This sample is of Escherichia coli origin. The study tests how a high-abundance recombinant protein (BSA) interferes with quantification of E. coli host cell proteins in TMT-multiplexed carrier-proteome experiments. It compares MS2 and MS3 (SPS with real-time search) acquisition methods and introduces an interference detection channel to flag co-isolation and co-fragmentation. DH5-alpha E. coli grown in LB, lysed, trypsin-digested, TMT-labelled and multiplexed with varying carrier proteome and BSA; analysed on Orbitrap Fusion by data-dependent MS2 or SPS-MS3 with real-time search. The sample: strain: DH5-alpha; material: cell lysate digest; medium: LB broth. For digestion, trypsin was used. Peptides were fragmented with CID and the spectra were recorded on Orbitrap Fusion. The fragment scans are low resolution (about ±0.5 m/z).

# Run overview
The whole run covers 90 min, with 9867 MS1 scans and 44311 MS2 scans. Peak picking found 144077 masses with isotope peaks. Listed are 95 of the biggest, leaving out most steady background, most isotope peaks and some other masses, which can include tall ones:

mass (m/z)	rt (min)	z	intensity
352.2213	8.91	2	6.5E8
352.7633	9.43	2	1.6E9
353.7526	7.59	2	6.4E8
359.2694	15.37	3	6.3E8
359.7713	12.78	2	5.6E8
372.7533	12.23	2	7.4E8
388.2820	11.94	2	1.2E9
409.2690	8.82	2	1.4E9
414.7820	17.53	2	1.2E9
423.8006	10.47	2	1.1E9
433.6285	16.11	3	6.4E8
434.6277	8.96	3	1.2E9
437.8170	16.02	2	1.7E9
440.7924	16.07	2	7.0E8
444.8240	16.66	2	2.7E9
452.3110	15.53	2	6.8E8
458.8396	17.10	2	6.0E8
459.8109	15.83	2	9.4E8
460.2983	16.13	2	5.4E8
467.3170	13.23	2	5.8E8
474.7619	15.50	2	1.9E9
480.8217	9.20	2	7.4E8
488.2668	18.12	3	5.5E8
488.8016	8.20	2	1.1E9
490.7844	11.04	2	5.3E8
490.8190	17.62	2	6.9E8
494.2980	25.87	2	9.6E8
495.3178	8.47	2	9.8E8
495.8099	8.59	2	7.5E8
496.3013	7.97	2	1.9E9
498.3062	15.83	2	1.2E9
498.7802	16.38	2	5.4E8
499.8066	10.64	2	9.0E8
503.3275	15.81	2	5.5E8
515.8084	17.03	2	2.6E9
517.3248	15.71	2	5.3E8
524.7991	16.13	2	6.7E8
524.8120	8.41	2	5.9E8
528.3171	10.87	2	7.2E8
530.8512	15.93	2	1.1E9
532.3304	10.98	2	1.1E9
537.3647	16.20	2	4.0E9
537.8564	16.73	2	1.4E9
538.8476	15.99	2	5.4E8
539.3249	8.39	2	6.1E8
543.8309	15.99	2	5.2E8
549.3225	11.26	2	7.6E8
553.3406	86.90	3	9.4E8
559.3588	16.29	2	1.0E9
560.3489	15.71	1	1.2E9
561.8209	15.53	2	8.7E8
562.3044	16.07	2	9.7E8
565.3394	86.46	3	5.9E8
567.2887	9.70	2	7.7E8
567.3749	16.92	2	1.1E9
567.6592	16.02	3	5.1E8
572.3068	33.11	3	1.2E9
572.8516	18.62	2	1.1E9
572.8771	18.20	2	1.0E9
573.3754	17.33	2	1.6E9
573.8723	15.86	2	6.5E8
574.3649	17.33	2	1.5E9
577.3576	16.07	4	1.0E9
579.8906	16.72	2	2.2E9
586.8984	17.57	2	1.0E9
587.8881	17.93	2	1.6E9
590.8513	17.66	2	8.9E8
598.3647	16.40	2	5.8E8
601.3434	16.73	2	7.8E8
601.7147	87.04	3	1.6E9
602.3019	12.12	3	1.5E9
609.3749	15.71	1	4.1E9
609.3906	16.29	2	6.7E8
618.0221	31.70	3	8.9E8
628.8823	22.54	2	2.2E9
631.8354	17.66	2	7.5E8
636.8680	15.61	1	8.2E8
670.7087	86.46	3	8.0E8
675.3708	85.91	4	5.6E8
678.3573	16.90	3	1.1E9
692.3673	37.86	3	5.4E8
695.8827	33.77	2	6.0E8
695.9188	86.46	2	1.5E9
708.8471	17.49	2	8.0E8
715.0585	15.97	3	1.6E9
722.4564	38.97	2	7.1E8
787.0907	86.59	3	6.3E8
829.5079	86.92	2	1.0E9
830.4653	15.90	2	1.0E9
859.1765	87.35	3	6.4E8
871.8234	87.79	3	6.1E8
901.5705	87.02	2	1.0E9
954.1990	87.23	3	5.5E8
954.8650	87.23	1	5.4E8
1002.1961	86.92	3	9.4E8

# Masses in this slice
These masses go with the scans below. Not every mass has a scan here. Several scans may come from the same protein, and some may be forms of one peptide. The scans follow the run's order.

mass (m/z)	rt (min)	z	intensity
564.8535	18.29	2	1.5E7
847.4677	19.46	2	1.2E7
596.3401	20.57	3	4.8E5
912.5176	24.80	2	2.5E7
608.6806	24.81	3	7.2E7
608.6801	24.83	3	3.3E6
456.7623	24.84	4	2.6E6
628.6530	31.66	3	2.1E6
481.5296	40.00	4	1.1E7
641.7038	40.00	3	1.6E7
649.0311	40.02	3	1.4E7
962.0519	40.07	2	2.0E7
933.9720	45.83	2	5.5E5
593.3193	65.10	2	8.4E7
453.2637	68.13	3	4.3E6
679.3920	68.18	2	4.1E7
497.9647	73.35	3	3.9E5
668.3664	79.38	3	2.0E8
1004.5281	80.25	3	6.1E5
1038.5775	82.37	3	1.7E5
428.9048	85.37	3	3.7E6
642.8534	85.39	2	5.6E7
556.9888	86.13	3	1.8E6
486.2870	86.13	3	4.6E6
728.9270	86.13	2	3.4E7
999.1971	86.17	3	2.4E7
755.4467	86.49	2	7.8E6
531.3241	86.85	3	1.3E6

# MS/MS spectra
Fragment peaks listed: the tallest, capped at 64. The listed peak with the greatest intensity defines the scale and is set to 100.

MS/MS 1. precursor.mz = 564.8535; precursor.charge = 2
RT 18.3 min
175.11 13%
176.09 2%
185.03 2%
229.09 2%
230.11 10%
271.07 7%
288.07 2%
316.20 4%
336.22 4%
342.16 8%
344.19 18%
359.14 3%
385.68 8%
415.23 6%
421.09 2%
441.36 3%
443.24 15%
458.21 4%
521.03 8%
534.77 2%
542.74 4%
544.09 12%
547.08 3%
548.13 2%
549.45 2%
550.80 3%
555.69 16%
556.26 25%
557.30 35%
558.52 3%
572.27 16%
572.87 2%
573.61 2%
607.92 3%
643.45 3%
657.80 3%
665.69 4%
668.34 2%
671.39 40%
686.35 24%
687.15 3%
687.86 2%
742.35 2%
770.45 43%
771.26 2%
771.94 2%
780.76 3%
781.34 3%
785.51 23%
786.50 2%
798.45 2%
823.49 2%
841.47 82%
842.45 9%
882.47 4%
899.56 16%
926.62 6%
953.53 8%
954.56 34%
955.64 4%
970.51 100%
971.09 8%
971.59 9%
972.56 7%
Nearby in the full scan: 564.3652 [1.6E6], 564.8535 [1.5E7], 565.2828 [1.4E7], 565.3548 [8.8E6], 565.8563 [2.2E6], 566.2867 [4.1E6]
Peak labels: 175.11 (y1) | 359.14 (y3) | 458.21 (y4) | 230.11 (y4^2+) | 557.30 (y5) | 686.35 (y6) | 785.51 (y7) | 344.19 (b1) | 443.24 (b2) | 572.27 (b3) | 671.39 (b4) | 770.45 (b5) | 841.47 (b6) | 954.56 (b7) | 271.07 (y2-NH3) | 342.16 (y3-NH3) | 441.36 (y4-NH3) | 668.34 (y6-H2O) | 823.49 (b6-H2O) | 316.20 (a1) | 415.23 (a2) | 643.45 (a4) | 926.62 (a7) | 555.69 (prec-H2O^2+) | 771.26 (b5 isotope) | 786.50 (y7 isotope) | 842.45 (b6 isotope) | 955.64 (b7 isotope)
First choice: [+229.1629]-NVEVVAIR (confidence 99%)

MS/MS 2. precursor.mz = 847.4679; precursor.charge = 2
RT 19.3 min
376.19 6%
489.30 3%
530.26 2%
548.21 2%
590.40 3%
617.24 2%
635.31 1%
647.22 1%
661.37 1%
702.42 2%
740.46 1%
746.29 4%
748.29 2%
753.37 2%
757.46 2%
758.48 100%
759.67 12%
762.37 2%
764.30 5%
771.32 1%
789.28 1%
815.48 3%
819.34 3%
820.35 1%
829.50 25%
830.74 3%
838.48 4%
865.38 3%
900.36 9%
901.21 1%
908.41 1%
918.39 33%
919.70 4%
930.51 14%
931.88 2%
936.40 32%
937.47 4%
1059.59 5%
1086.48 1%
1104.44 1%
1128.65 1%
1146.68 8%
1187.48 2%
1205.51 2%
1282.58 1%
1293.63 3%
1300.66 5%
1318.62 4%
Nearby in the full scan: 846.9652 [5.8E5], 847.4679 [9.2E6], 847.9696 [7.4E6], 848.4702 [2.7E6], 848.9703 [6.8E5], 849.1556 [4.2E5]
Peak labels: 376.19 (y1) | 489.30 (y2) | 590.40 (y3) | 661.37 (y4) | 758.48 (y5) | 829.50 (y6) | 930.51 (y7) | 1059.59 (y8) | 1146.68 (y9) | 1293.63 (y10) | 764.30 (b7) | 865.38 (b8) | 936.40 (b9) | 1104.44 (b11) | 1205.51 (b12) | 1318.62 (b13) | 753.37 (y12-H2O^2+) | 746.29 (b7-H2O) | 918.39 (b9-H2O) | 1300.66 (b13-H2O) | 838.48 (prec-H2O^2+) | 759.67 (y5 isotope) | 937.47 (b9 isotope)
First choice: VATEFSETAPATLK[+229.1629] (confidence 99%)

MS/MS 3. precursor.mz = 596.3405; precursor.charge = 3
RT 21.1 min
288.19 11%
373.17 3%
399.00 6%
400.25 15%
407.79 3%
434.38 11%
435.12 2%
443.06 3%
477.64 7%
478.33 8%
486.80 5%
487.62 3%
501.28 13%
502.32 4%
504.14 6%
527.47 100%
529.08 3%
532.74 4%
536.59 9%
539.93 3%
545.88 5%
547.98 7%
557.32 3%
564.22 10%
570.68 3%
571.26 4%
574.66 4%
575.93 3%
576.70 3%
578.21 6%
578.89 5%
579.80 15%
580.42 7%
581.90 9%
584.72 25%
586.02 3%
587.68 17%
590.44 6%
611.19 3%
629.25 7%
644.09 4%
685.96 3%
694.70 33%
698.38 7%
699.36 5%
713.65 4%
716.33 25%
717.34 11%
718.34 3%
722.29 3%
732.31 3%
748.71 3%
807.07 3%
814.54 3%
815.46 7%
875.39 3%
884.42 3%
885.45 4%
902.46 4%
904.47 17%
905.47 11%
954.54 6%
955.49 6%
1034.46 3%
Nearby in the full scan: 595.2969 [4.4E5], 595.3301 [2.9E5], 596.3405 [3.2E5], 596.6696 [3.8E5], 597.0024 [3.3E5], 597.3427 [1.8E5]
Peak labels: 501.28 (y4) | 716.33 (y6) | 815.46 (y7) | 902.46 (y8) | 814.54 (b6) | 486.80 (b8^2+) | 536.59 (b9^2+) | 579.80 (b10^2+) | 698.38 (y6-H2O) | 564.22 (y11-H2O^2+) | 434.38 (b7-H2O^2+) | 954.54 (b8-H2O) | 527.47 (b9-H2O^2+) | 400.25 (y3 or b2) | 694.70 (b12^2+ or y13^2+) | 502.32 (y4 isotope) | 717.34 (y6 isotope)
First choice: [+229.1629]-GILEATASVSQTPQR (confidence 99%)

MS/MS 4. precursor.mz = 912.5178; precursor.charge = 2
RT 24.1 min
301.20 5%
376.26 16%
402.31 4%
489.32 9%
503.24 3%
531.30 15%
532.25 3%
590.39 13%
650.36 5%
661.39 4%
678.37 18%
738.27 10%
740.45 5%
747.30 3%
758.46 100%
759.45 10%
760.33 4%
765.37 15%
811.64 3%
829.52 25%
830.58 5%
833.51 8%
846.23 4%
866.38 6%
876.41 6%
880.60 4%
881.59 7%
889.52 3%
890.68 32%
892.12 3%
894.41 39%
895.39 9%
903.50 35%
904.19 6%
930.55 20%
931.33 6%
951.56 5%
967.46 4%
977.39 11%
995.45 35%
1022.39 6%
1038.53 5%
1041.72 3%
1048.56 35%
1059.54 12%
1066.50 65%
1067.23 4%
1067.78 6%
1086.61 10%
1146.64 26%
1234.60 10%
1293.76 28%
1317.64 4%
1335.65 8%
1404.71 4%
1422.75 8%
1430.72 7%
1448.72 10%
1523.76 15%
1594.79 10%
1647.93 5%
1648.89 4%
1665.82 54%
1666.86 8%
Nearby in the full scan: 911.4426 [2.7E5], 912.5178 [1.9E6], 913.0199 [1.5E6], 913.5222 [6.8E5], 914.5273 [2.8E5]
Relative to scan 2, this peptide measures about 130.10 Da heavier. Recurring here: that scan's y3, y4, y5, y6, y7, y8, y9 and y10. Moved by the same mass: scan 2's b7 to 894.41 (b6 here), b8 to 995.45 (b7 here), b9 to 1066.50 (b8 here), b11 to 1234.60 (b10 here), b12 to 1335.65 (b11 here).
Peak labels: 376.26 (y1) | 489.32 (y2) | 590.39 (y3) | 661.39 (y4) | 758.46 (y5) | 829.52 (y6) | 930.55 (y7) | 1059.54 (y8) | 1146.64 (y9) | 1293.76 (y10) | 1422.75 (y11) | 1523.76 (y12) | 301.20 (b1) | 402.31 (b2) | 531.30 (b3) | 678.37 (b4) | 765.37 (b5) | 894.41 (b6) | 995.45 (b7) | 1066.50 (b8) | 1234.60 (b10) | 1335.65 (b11) | 1448.72 (b12) | 740.45 (y5-H2O) | 811.64 (y6-H2O) | 1041.72 (y8-H2O) | 1404.71 (y11-H2O) | 747.30 (b5-H2O) | 876.41 (b6-H2O) | 977.39 (b7-H2O) | 1048.56 (b8-H2O) | 1317.64 (b11-H2O) | 1430.72 (b12-H2O) | 503.24 (a3) | 650.36 (a4) | 866.38 (a6) | 967.46 (a7) | 1038.53 (a8) | 903.50 (prec-H2O^2+) | 532.25 (b3 isotope) | 759.45 (y5 isotope) | 830.58 (y6 isotope) | 895.39 (b6 isotope)
First choice: [+229.1629]-ATEFSETAPATLK[+229.1629] (confidence 99%)

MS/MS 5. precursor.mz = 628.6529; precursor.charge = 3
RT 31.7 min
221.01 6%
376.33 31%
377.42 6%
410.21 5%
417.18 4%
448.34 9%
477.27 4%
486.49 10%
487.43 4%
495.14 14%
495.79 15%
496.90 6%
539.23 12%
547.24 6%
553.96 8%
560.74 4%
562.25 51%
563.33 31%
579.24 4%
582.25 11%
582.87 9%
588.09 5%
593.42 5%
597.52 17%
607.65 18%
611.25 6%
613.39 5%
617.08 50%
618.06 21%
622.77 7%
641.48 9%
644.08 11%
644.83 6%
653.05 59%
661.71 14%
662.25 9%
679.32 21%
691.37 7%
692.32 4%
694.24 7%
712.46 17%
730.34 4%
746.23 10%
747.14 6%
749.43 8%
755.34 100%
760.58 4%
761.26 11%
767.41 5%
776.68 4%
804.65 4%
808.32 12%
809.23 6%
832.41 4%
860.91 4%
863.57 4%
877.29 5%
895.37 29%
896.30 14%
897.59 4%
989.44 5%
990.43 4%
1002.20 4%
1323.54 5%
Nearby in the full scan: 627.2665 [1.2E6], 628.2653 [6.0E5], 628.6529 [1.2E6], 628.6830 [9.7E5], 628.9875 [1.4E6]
Peak labels: 376.33 (y1) | 562.25 (y2) | 691.37 (y3) | 989.44 (y6) | 495.14 (y6^2+) | 539.23 (y7^2+) | 547.24 (b3) | 694.24 (b4) | 808.32 (b5) | 895.37 (b6) | 553.96 (b8^2+) | 597.52 (b9^2+) | 661.71 (b10^2+) | 755.34 (b11^2+) | 486.49 (y6-H2O^2+) | 877.29 (b6-H2O) | 653.05 (b10-H2O^2+) | 448.34 (b6^2+ or a2) | 746.23 (b11-H2O^2+ or b11-NH3^2+) | 761.26 (y4-NH3 or y11-H2O^2+) | 622.77 (prec-H2O^3+) | 377.42 (y1 isotope) | 692.32 (y3 isotope) | 809.23 (b5 isotope) | 896.30 (b6 isotope) | 990.43 (y6 isotope)
First choice: [+229.1629]-DMAFNSPNSEWK[+229.1629] (confidence 99%)

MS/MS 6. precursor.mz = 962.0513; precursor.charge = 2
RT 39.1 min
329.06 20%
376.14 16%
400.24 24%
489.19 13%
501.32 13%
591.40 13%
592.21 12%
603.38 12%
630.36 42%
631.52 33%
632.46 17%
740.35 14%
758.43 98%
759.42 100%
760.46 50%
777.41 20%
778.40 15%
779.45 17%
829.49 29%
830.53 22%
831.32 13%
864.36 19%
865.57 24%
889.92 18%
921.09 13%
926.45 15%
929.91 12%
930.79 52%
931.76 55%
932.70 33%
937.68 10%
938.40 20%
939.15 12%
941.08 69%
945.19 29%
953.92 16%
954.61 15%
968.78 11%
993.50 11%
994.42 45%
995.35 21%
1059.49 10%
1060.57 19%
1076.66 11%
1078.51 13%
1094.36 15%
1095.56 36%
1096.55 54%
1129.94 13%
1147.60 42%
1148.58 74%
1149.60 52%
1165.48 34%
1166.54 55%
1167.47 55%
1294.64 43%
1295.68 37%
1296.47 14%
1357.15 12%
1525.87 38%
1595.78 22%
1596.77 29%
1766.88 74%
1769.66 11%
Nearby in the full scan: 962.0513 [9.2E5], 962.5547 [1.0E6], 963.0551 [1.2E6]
Compared with scan 2, this peptide measures about 229.17 Da heavier. Recurring here: that scan's y1, y2, y5, y6 and y8. Shifted by that mass: scan 2's b7 to 993.50, b9 to 1165.48.
Peak labels: 376.14 (y1) | 489.19 (y2) | 758.43 (y5) | 829.49 (y6) | 1059.49 (y8) | 329.06 (b1) | 400.24 (b2) | 501.32 (b3) | 630.36 (b4) | 777.41 (b5) | 864.36 (b6) | 993.50 (b7) | 1165.48 (b9) | 759.42 (b5-H2O) | 1147.60 (b9-H2O) | 760.46 (b5-H2O isotope)
First choice: [+229.1629]-VATEFSETAPATLK[+229.1629] (confidence 99%)

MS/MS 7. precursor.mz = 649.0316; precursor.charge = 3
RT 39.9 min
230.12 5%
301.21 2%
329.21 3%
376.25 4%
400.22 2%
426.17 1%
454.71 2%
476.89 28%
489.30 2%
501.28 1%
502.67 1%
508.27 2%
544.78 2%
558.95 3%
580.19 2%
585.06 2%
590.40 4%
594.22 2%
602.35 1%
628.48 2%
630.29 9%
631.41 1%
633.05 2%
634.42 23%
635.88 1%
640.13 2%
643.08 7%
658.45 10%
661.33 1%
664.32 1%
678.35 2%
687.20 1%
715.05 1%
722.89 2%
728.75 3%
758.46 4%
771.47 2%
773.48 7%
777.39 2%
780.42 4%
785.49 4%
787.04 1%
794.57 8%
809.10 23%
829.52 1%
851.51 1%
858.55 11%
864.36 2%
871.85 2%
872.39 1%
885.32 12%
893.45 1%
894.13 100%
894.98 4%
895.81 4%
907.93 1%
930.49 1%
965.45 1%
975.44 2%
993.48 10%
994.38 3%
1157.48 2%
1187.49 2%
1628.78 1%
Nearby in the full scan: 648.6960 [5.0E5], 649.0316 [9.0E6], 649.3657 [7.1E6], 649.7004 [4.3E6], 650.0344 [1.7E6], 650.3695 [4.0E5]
Peak labels: none made
First choice: unassigned

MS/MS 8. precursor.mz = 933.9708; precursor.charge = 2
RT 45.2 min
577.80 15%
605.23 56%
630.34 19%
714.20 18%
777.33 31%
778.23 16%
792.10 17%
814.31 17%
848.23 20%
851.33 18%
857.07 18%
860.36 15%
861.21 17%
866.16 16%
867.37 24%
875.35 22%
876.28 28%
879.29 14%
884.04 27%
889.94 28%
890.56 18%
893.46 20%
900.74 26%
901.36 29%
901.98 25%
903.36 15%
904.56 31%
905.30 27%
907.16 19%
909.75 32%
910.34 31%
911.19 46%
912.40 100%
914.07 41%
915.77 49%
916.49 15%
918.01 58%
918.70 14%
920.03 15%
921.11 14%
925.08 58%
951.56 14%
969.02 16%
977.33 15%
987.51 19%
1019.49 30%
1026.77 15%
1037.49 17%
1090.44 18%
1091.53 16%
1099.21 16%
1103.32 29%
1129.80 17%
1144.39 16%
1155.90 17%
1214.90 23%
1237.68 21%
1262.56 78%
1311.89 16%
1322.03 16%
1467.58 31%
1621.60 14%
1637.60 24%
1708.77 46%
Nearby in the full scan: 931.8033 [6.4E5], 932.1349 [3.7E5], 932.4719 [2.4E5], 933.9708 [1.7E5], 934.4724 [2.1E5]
Peak labels: 605.23 (y5) | 848.23 (y7) | 977.33 (y8) | 1090.44 (y9) | 1467.58 (y12) | 630.34 (b4) | 777.33 (b5) | 890.56 (b6) | 1019.49 (b7) | 1262.56 (b9) | 1621.60 (b12) | 925.08 (prec-H2O^2+) | 778.23 (b5 isotope) | 1091.53 (y9 isotope)
First choice: [+229.1629]-GITEFIEQDTEEAR (confidence 99%)

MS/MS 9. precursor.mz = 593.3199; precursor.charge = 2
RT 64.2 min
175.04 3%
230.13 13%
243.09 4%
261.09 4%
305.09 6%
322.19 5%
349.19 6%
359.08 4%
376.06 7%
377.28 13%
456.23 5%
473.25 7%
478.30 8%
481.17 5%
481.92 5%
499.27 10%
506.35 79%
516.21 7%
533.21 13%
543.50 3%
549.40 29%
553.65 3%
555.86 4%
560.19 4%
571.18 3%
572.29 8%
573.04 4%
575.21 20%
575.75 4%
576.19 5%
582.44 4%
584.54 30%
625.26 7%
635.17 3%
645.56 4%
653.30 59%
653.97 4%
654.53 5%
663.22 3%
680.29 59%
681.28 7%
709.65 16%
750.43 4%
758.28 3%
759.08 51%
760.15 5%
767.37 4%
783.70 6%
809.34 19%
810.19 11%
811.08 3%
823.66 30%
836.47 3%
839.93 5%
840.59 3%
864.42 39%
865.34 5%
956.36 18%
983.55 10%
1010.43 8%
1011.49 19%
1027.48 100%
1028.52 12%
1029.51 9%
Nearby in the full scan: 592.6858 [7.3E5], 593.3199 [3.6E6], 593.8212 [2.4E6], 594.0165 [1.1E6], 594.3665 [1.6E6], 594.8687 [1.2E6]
Peak labels: 175.04 (y1) | 322.19 (y2) | 533.21 (y4) | 680.29 (y5) | 809.34 (y6) | 377.28 (b1) | 506.35 (b2) | 653.30 (b3) | 750.43 (b4) | 864.42 (b5) | 1011.49 (b6) | 305.09 (y2-NH3) | 516.21 (y4-NH3) | 663.22 (y5-NH3) | 349.19 (a1) | 478.30 (a2) | 625.26 (a3) | 983.55 (a6) | 584.54 (prec-H2O^2+) | 681.28 (y5 isotope) | 810.19 (y6 isotope) | 865.34 (b5 isotope)
First choice: [+229.1629]-FEFPNFR (confidence 99%)

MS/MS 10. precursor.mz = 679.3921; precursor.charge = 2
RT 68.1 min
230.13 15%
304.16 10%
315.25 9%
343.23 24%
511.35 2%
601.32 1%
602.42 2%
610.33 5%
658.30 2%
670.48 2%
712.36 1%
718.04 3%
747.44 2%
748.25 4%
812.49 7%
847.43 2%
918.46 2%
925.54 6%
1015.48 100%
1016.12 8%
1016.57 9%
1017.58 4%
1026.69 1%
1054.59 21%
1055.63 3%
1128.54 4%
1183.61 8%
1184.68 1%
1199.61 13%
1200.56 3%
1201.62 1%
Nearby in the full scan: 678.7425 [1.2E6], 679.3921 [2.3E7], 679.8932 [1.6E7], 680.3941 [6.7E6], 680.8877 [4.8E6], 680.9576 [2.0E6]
Peak labels: 304.16 (y2) | 748.25 (y6) | 847.43 (y7) | 918.46 (y8) | 1015.48 (y9) | 343.23 (b1) | 511.35 (b3) | 610.33 (b4) | 812.49 (b6) | 925.54 (b7) | 1054.59 (b8) | 1183.61 (b9) | 315.25 (a1) | 670.48 (prec-H2O^2+) | 1055.63 (b8 isotope) | 1184.68 (b9 isotope)
First choice: [+229.1629]-LPAVAMLEER (confidence 99%)

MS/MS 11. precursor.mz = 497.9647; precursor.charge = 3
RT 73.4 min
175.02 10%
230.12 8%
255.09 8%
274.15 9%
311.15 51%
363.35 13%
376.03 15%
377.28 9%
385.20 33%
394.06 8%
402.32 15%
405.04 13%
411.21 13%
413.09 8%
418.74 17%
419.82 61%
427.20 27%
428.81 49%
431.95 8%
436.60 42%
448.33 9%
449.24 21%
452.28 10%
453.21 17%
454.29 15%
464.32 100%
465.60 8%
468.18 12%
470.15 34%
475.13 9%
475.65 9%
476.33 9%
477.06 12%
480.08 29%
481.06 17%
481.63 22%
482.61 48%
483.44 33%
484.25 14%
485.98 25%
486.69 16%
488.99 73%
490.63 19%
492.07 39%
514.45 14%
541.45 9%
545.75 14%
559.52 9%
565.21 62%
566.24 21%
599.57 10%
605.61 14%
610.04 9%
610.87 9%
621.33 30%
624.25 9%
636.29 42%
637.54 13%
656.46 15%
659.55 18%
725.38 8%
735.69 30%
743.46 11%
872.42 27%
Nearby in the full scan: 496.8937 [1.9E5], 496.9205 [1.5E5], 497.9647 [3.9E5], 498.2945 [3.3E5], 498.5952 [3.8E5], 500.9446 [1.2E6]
Peak labels: 175.02 (y1) | 274.15 (y2) | 402.32 (y3) | 565.21 (y4) | 636.29 (y5) | 418.74 (y7^2+) | 468.18 (y8^2+) | 656.46 (b4) | 743.46 (b5) | 428.81 (b6^2+) | 464.32 (b7^2+) | 545.75 (b8^2+) | 610.04 (b9^2+) | 659.55 (b10^2+) | 725.38 (b5-H2O) | 419.82 (b6-H2O^2+) | 492.07 (prec-H2O^3+) | 566.24 (y4 isotope)
First choice: [+229.1629]-DLVVSLAYQVR (confidence 99%)

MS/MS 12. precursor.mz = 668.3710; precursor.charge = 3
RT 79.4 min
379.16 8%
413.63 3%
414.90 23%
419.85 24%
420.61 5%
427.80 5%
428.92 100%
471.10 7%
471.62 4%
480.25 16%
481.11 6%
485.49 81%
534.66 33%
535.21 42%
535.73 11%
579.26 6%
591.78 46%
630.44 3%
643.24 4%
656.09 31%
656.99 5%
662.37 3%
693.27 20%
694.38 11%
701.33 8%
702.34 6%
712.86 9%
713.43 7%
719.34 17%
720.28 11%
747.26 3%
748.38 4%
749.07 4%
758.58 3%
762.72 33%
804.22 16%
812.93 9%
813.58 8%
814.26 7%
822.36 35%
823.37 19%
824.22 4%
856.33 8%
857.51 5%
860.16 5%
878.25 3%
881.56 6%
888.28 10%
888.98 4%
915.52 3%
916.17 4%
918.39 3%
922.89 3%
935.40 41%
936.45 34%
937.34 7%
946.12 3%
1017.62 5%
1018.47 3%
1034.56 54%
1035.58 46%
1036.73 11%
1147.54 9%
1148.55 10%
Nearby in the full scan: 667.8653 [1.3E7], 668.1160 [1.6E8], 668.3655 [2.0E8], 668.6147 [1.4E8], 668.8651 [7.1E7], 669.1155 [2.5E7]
Peak labels: 379.16 (y3) | 480.25 (y4) | 579.26 (y5) | 693.27 (y6) | 822.36 (y7) | 935.40 (y8) | 1034.56 (y9) | 1147.54 (y10) | 535.21 (b3) | 719.34 (b5) | 856.33 (b6) | 485.49 (b7^2+) | 534.66 (b8^2+) | 591.78 (b9^2+) | 656.09 (b10^2+) | 712.86 (b11^2+) | 762.72 (b12^2+) | 812.93 (b13^2+) | 918.39 (y8-NH3) | 701.33 (b5-H2O) | 419.85 (b6-H2O^2+) | 428.92 (b6^2+ or y11^3+) | 481.11 (y4 isotope) | 694.38 (y6 isotope) | 823.37 (y7 isotope) | 857.51 (b6 isotope)
First choice: [+229.1629]-FSAPSHIVLENVTFGR (confidence 99%)

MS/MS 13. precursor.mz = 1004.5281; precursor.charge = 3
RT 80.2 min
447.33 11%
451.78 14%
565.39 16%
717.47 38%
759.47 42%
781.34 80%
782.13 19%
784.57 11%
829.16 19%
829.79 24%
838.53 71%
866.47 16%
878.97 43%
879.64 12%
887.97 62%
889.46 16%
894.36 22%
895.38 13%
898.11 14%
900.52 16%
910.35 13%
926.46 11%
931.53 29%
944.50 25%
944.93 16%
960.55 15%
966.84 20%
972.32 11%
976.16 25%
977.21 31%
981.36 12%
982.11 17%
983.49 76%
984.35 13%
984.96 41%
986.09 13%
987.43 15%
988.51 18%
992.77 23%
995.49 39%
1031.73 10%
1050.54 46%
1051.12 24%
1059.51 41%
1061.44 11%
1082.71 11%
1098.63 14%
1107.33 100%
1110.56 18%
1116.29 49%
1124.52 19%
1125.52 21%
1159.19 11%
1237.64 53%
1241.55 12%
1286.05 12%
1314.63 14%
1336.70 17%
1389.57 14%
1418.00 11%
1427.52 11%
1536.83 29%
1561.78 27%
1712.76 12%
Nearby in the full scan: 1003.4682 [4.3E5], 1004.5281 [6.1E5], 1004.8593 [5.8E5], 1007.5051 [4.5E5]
Peak labels: 781.34 (y6) | 894.36 (y7) | 995.49 (y8) | 1124.52 (y9) | 1237.64 (y10) | 1336.70 (y11) | 451.78 (b4^2+) | 565.39 (b6^2+) | 1389.57 (b8) | 838.53 (b11^2+) | 887.97 (b12^2+) | 944.50 (b13^2+) | 1059.51 (b15^2+) | 1116.29 (b16^2+) | 878.97 (b12-H2O^2+) | 1050.54 (b15-H2O^2+) | 1107.33 (b16-H2O^2+) | 759.47 (a3 or b9^2+) | 895.38 (y7 isotope)
First choice: [+229.1629]-AK[+229.1629]EDNIEMQGTVLETLPNTM[+15.9949]FR (confidence 90%)

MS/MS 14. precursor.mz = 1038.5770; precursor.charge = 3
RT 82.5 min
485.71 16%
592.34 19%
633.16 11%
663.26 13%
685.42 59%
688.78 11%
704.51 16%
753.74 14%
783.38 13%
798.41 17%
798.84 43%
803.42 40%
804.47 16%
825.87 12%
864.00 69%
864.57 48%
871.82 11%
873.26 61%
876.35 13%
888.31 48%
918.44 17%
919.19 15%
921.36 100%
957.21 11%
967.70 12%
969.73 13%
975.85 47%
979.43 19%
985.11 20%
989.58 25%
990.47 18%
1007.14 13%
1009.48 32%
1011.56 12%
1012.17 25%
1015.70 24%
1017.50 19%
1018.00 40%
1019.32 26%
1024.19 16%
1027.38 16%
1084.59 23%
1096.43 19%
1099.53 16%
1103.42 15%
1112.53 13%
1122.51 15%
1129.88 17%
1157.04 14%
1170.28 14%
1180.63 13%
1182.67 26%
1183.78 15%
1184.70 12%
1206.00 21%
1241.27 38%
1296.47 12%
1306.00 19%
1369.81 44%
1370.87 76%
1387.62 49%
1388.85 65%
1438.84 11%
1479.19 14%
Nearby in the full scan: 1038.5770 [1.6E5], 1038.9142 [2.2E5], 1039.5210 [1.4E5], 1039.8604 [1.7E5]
Peak labels: 918.44 (y6) | 989.58 (y7) | 1387.62 (y11) | 873.26 (y14^2+) | 1015.70 (y17^2+) | 1084.59 (b6) | 592.34 (b7^2+) | 685.42 (b9^2+) | 798.84 (b11^2+) | 864.00 (b12^2+) | 1241.27 (b20^2+) | 1438.84 (a10) | 803.42 (y5 or b3) | 1369.81 (b22^2+ or b9) | 990.47 (y7 isotope)
First choice: [+229.1629]-SEK[+229.1629]PAIVGEPEMPSTIADVAQEK[+229.1629] (confidence 90%)

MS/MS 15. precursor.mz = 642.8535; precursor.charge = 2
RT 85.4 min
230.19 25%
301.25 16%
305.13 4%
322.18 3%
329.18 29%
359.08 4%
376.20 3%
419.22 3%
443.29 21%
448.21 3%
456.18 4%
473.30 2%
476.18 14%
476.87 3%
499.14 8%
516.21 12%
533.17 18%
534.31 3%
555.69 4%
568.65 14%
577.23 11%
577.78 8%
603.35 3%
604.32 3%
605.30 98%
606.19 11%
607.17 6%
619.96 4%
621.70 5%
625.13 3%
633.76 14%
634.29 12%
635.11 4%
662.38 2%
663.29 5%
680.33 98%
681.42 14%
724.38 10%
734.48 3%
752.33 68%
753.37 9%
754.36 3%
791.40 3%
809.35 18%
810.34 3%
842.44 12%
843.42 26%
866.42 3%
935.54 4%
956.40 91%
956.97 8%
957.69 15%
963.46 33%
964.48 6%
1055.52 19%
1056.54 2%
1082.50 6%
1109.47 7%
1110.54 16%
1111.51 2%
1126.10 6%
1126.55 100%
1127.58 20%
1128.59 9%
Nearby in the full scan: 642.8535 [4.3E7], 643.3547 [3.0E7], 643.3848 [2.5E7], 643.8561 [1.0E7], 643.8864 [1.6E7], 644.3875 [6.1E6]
Relative to scan 9, the neutral mass is about 99.07 Da heavier. Recurring here: scan 9's y2, y4, y5 and y6. Shifted by that mass: scan 9's b1 to 476.18 (b2 here), b2 to 605.30 (b3 here), b3 to 752.33 (b4 here), b5 to 963.46 (b6 here), b6 to 1110.54 (b7 here).
Peak labels: 322.18 (y2) | 533.17 (y4) | 680.33 (y5) | 809.35 (y6) | 956.40 (y7) | 329.18 (b1) | 476.18 (b2) | 605.30 (b3) | 752.33 (b4) | 963.46 (b6) | 1110.54 (b7) | 305.13 (y2-NH3) | 419.22 (y3-NH3) | 516.21 (y4-NH3) | 663.29 (y5-NH3) | 791.40 (y6-H2O) | 734.48 (b4-H2O) | 301.25 (a1) | 448.21 (a2) | 577.23 (a3) | 724.38 (a4) | 935.54 (a6) | 1082.50 (a7) | 633.76 (prec-H2O^2+) | 534.31 (y4 isotope) | 606.19 (b3 isotope) | 681.42 (y5 isotope) | 753.37 (b4 isotope) | 810.34 (y6 isotope) | 964.48 (b6 isotope) | 1111.51 (b7 isotope)
First choice: [+229.1629]-VFEFPNFR (confidence 99%)

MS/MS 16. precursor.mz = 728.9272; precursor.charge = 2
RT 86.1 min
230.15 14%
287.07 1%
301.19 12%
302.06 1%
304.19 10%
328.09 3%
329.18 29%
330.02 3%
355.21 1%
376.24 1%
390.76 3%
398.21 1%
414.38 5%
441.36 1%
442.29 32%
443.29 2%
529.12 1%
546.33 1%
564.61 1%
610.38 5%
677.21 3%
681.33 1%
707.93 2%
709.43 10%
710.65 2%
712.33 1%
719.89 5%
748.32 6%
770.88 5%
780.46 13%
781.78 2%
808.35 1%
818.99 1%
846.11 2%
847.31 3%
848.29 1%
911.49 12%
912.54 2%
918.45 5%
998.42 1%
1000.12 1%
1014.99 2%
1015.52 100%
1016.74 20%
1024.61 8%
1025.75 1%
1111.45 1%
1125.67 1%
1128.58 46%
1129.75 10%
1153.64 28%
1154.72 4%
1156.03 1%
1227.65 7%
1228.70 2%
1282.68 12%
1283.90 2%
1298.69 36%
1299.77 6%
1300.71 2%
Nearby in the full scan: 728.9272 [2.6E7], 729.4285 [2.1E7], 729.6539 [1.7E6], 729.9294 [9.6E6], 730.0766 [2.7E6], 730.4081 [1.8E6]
Compared with scan 10, this peptide measures about 99.07 Da heavier. Recurring here: scan 10's y2, y6, y7, y8 and y9. Shifted by that mass: scan 10's b1 to 442.29 (b2 here), b3 to 610.38 (b4 here), b4 to 709.43 (b5 here), b6 to 911.49 (b7 here), b7 to 1024.61 (b8 here).
Peak labels: 304.19 (y2) | 677.21 (y5) | 748.32 (y6) | 847.31 (y7) | 918.45 (y8) | 1015.52 (y9) | 1128.58 (y10) | 329.18 (b1) | 442.29 (b2) | 610.38 (b4) | 709.43 (b5) | 780.46 (b6) | 911.49 (b7) | 1024.61 (b8) | 1153.64 (b9) | 1282.68 (b10) | 301.19 (a1) | 414.38 (a2) | 719.89 (prec-H2O^2+) | 443.29 (b2 isotope) | 848.29 (y7 isotope) | 912.54 (b7 isotope) | 1025.75 (b8 isotope) | 1129.75 (y10 isotope) | 1154.72 (b9 isotope)
First choice: [+229.1629]-VLPAVAMLEER (confidence 99%)

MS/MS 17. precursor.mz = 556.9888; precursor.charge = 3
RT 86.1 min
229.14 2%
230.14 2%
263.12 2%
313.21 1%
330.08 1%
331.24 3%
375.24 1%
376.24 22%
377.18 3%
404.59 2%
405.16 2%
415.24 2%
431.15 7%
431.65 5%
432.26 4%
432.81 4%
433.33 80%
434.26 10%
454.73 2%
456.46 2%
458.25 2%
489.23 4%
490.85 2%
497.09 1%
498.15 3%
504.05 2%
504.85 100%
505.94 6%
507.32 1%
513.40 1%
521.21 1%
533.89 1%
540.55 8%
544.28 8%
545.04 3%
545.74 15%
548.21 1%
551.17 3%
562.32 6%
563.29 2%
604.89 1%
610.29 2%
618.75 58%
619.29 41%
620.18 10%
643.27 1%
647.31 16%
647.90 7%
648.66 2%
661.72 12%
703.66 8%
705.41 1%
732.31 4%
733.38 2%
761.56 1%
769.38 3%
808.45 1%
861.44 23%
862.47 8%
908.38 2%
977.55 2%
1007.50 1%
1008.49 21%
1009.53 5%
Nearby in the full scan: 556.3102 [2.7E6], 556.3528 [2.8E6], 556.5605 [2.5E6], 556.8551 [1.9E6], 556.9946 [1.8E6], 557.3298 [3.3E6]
Peak labels: 376.24 (y1) | 433.33 (y2) | 562.32 (y3) | 331.24 (y4^2+) | 619.29 (b5) | 732.31 (b6) | 861.44 (b7) | 431.15 (b7^2+) | 1008.49 (b8) | 504.85 (b8^2+) | 618.75 (b10^2+) | 647.31 (b11^2+) | 544.28 (y3-H2O) | 545.74 (b9-H2O^2+ or b9-NH3^2+) | 377.18 (y1 isotope) | 434.26 (y2 isotope) | 563.29 (y3 isotope) | 620.18 (b5 isotope) | 733.38 (b6 isotope) | 862.47 (b7 isotope) | 1009.53 (b8 isotope)
First choice: [+229.1629]-GGGAFLEFVEGK[+229.1629] (confidence 99%)

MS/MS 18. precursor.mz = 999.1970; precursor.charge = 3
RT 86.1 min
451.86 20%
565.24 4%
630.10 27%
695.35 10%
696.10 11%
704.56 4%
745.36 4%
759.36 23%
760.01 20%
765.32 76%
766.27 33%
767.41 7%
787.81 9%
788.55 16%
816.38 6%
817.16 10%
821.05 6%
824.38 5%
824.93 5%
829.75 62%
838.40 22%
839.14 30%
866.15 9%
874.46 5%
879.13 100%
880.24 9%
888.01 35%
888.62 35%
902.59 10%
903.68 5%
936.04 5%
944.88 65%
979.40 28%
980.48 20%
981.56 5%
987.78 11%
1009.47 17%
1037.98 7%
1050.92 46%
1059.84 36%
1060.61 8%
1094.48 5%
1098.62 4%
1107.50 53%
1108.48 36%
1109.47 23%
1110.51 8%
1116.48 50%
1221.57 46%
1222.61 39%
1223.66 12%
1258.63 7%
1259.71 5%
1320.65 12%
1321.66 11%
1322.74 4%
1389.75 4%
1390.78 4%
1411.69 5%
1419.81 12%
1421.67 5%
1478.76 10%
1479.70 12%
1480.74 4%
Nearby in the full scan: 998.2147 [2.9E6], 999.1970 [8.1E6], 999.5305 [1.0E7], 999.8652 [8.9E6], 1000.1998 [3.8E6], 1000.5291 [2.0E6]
Compared with scan 13, the neutral mass is about 15.99 Da lighter. Shared peaks include scan 13's b4^2+, b6^2+, b8, b11^2+, b12^2+, b13^2+, b15^2+ and b16^2+. Moved by the same mass: that scan's y6 to 765.32, y8 to 979.40, y10 to 1221.57, y11 to 1320.65.
Peak labels: 765.32 (y6) | 979.40 (y8) | 1221.57 (y10) | 1320.65 (y11) | 1421.67 (y12) | 1478.76 (y13) | 902.59 (b4) | 451.86 (b4^2+) | 565.24 (b6^2+) | 1258.63 (b7) | 630.10 (b7^2+) | 1389.75 (b8) | 695.35 (b8^2+) | 787.81 (b10^2+) | 838.40 (b11^2+) | 888.01 (b12^2+) | 944.88 (b13^2+) | 1009.47 (b14^2+) | 1059.84 (b15^2+) | 1116.48 (b16^2+) | 879.13 (b12-H2O^2+) | 874.46 (a4) | 759.36 (b9^2+ or a3) | 766.27 (y6 isotope) | 903.68 (b4 isotope) | 980.48 (y8 isotope) | 1222.61 (y10 isotope) | 1259.71 (b7 isotope) | 1321.66 (y11 isotope) | 1390.78 (b8 isotope)
First choice: [+229.1629]-AK[+229.1629]EDNIEMQGTVLETLPNTMFR (confidence 99%)

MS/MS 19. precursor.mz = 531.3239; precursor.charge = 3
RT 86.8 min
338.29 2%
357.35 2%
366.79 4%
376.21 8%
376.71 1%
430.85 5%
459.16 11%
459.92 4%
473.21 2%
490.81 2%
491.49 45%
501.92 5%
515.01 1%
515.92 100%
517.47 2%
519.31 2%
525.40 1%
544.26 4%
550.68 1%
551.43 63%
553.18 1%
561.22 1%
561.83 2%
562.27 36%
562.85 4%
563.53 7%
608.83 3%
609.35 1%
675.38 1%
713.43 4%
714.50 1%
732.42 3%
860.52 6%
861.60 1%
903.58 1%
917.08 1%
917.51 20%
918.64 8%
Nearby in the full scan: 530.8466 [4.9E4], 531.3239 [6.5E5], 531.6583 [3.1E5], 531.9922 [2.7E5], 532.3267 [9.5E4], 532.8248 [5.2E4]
Peak labels: 376.21 (y1) | 491.49 (y2) | 562.27 (y3) | 338.29 (y4^2+) | 732.42 (y5) | 366.79 (y5^2+) | 713.43 (b5) | 860.52 (b6) | 430.85 (b6^2+) | 917.51 (b7) | 459.16 (b7^2+) | 515.92 (b8^2+) | 551.43 (b9^2+) | 608.83 (b10^2+) | 473.21 (y2-H2O) | 544.26 (y3-H2O) | 714.50 (b5 isotope) | 861.60 (b6 isotope) | 918.64 (b7 isotope)
First choice: [+229.1629]-AAIDLFGIADK[+229.1629] (confidence 99%)

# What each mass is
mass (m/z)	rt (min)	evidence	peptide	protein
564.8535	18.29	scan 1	[+229.1629]-NVEVVAIR	slyD
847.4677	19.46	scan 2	VATEFSETAPATLK[+229.1629]	pgk
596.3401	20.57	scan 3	[+229.1629]-GILEATASVSQTPQR	yicH
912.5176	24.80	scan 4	[+229.1629]-ATEFSETAPATLK[+229.1629]	pgk
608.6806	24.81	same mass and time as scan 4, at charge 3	[+229.1629]-ATEFSETAPATLK[+229.1629]	pgk
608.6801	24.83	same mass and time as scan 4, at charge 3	[+229.1629]-ATEFSETAPATLK[+229.1629]	pgk
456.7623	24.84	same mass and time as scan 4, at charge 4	[+229.1629]-ATEFSETAPATLK[+229.1629]	pgk
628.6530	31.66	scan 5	[+229.1629]-DMAFNSPNSEWK[+229.1629]	yicH
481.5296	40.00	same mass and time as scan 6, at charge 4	[+229.1629]-VATEFSETAPATLK[+229.1629]	pgk
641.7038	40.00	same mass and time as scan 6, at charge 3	[+229.1629]-VATEFSETAPATLK[+229.1629]	pgk
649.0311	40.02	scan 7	no label	-
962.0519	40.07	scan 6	[+229.1629]-VATEFSETAPATLK[+229.1629]	pgk
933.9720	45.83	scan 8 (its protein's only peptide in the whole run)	[+229.1629]-GITEFIEQDTEEAR	metH (rests on one peptide)
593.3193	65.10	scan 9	[+229.1629]-FEFPNFR	pgk
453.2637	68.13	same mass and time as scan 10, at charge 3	[+229.1629]-LPAVAMLEER	pgk
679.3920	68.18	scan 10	[+229.1629]-LPAVAMLEER	pgk
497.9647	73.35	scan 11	[+229.1629]-DLVVSLAYQVR	slyD
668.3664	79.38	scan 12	[+229.1629]-FSAPSHIVLENVTFGR	yicH
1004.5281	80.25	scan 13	[+229.1629]-AK[+229.1629]EDNIEMQGTVLETLPNTM[+15.9949]FR	infA
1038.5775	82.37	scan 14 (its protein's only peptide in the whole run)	[+229.1629]-SEK[+229.1629]PAIVGEPEMPSTIADVAQEK[+229.1629]	folC (rests on one peptide)
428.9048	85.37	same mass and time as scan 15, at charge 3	[+229.1629]-VFEFPNFR	pgk
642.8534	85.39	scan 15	[+229.1629]-VFEFPNFR	pgk
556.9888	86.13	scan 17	[+229.1629]-GGGAFLEFVEGK[+229.1629]	pgk
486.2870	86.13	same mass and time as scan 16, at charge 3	[+229.1629]-VLPAVAMLEER	pgk
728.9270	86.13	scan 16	[+229.1629]-VLPAVAMLEER	pgk
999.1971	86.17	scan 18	[+229.1629]-AK[+229.1629]EDNIEMQGTVLETLPNTMFR	infA
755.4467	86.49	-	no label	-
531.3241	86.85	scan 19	[+229.1629]-AAIDLFGIADK[+229.1629]	pgk

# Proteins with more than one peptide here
- Scans 1 and 11: 2 peptides of FKBP-type peptidyl-prolyl cis-trans isomerase SlyD (slyD, P0A9L1). These scans cover residues 6-16 and 133-140 of its 196 residues.
- Scans 2, 4, 6, 9, 10, 15, 16, 17 and 19: 8 peptides of Phosphoglycerate kinase (pgk, P0A799). These scans cover residues 259-272, 312-319, 345-355 and 362-384 of its 387 residues.
- Scans 3, 5 and 12: 3 peptides of AsmA family protein YicH (yicH, P31433). These scans cover residues 56-71, 128-139 and 470-484 of its 569 residues.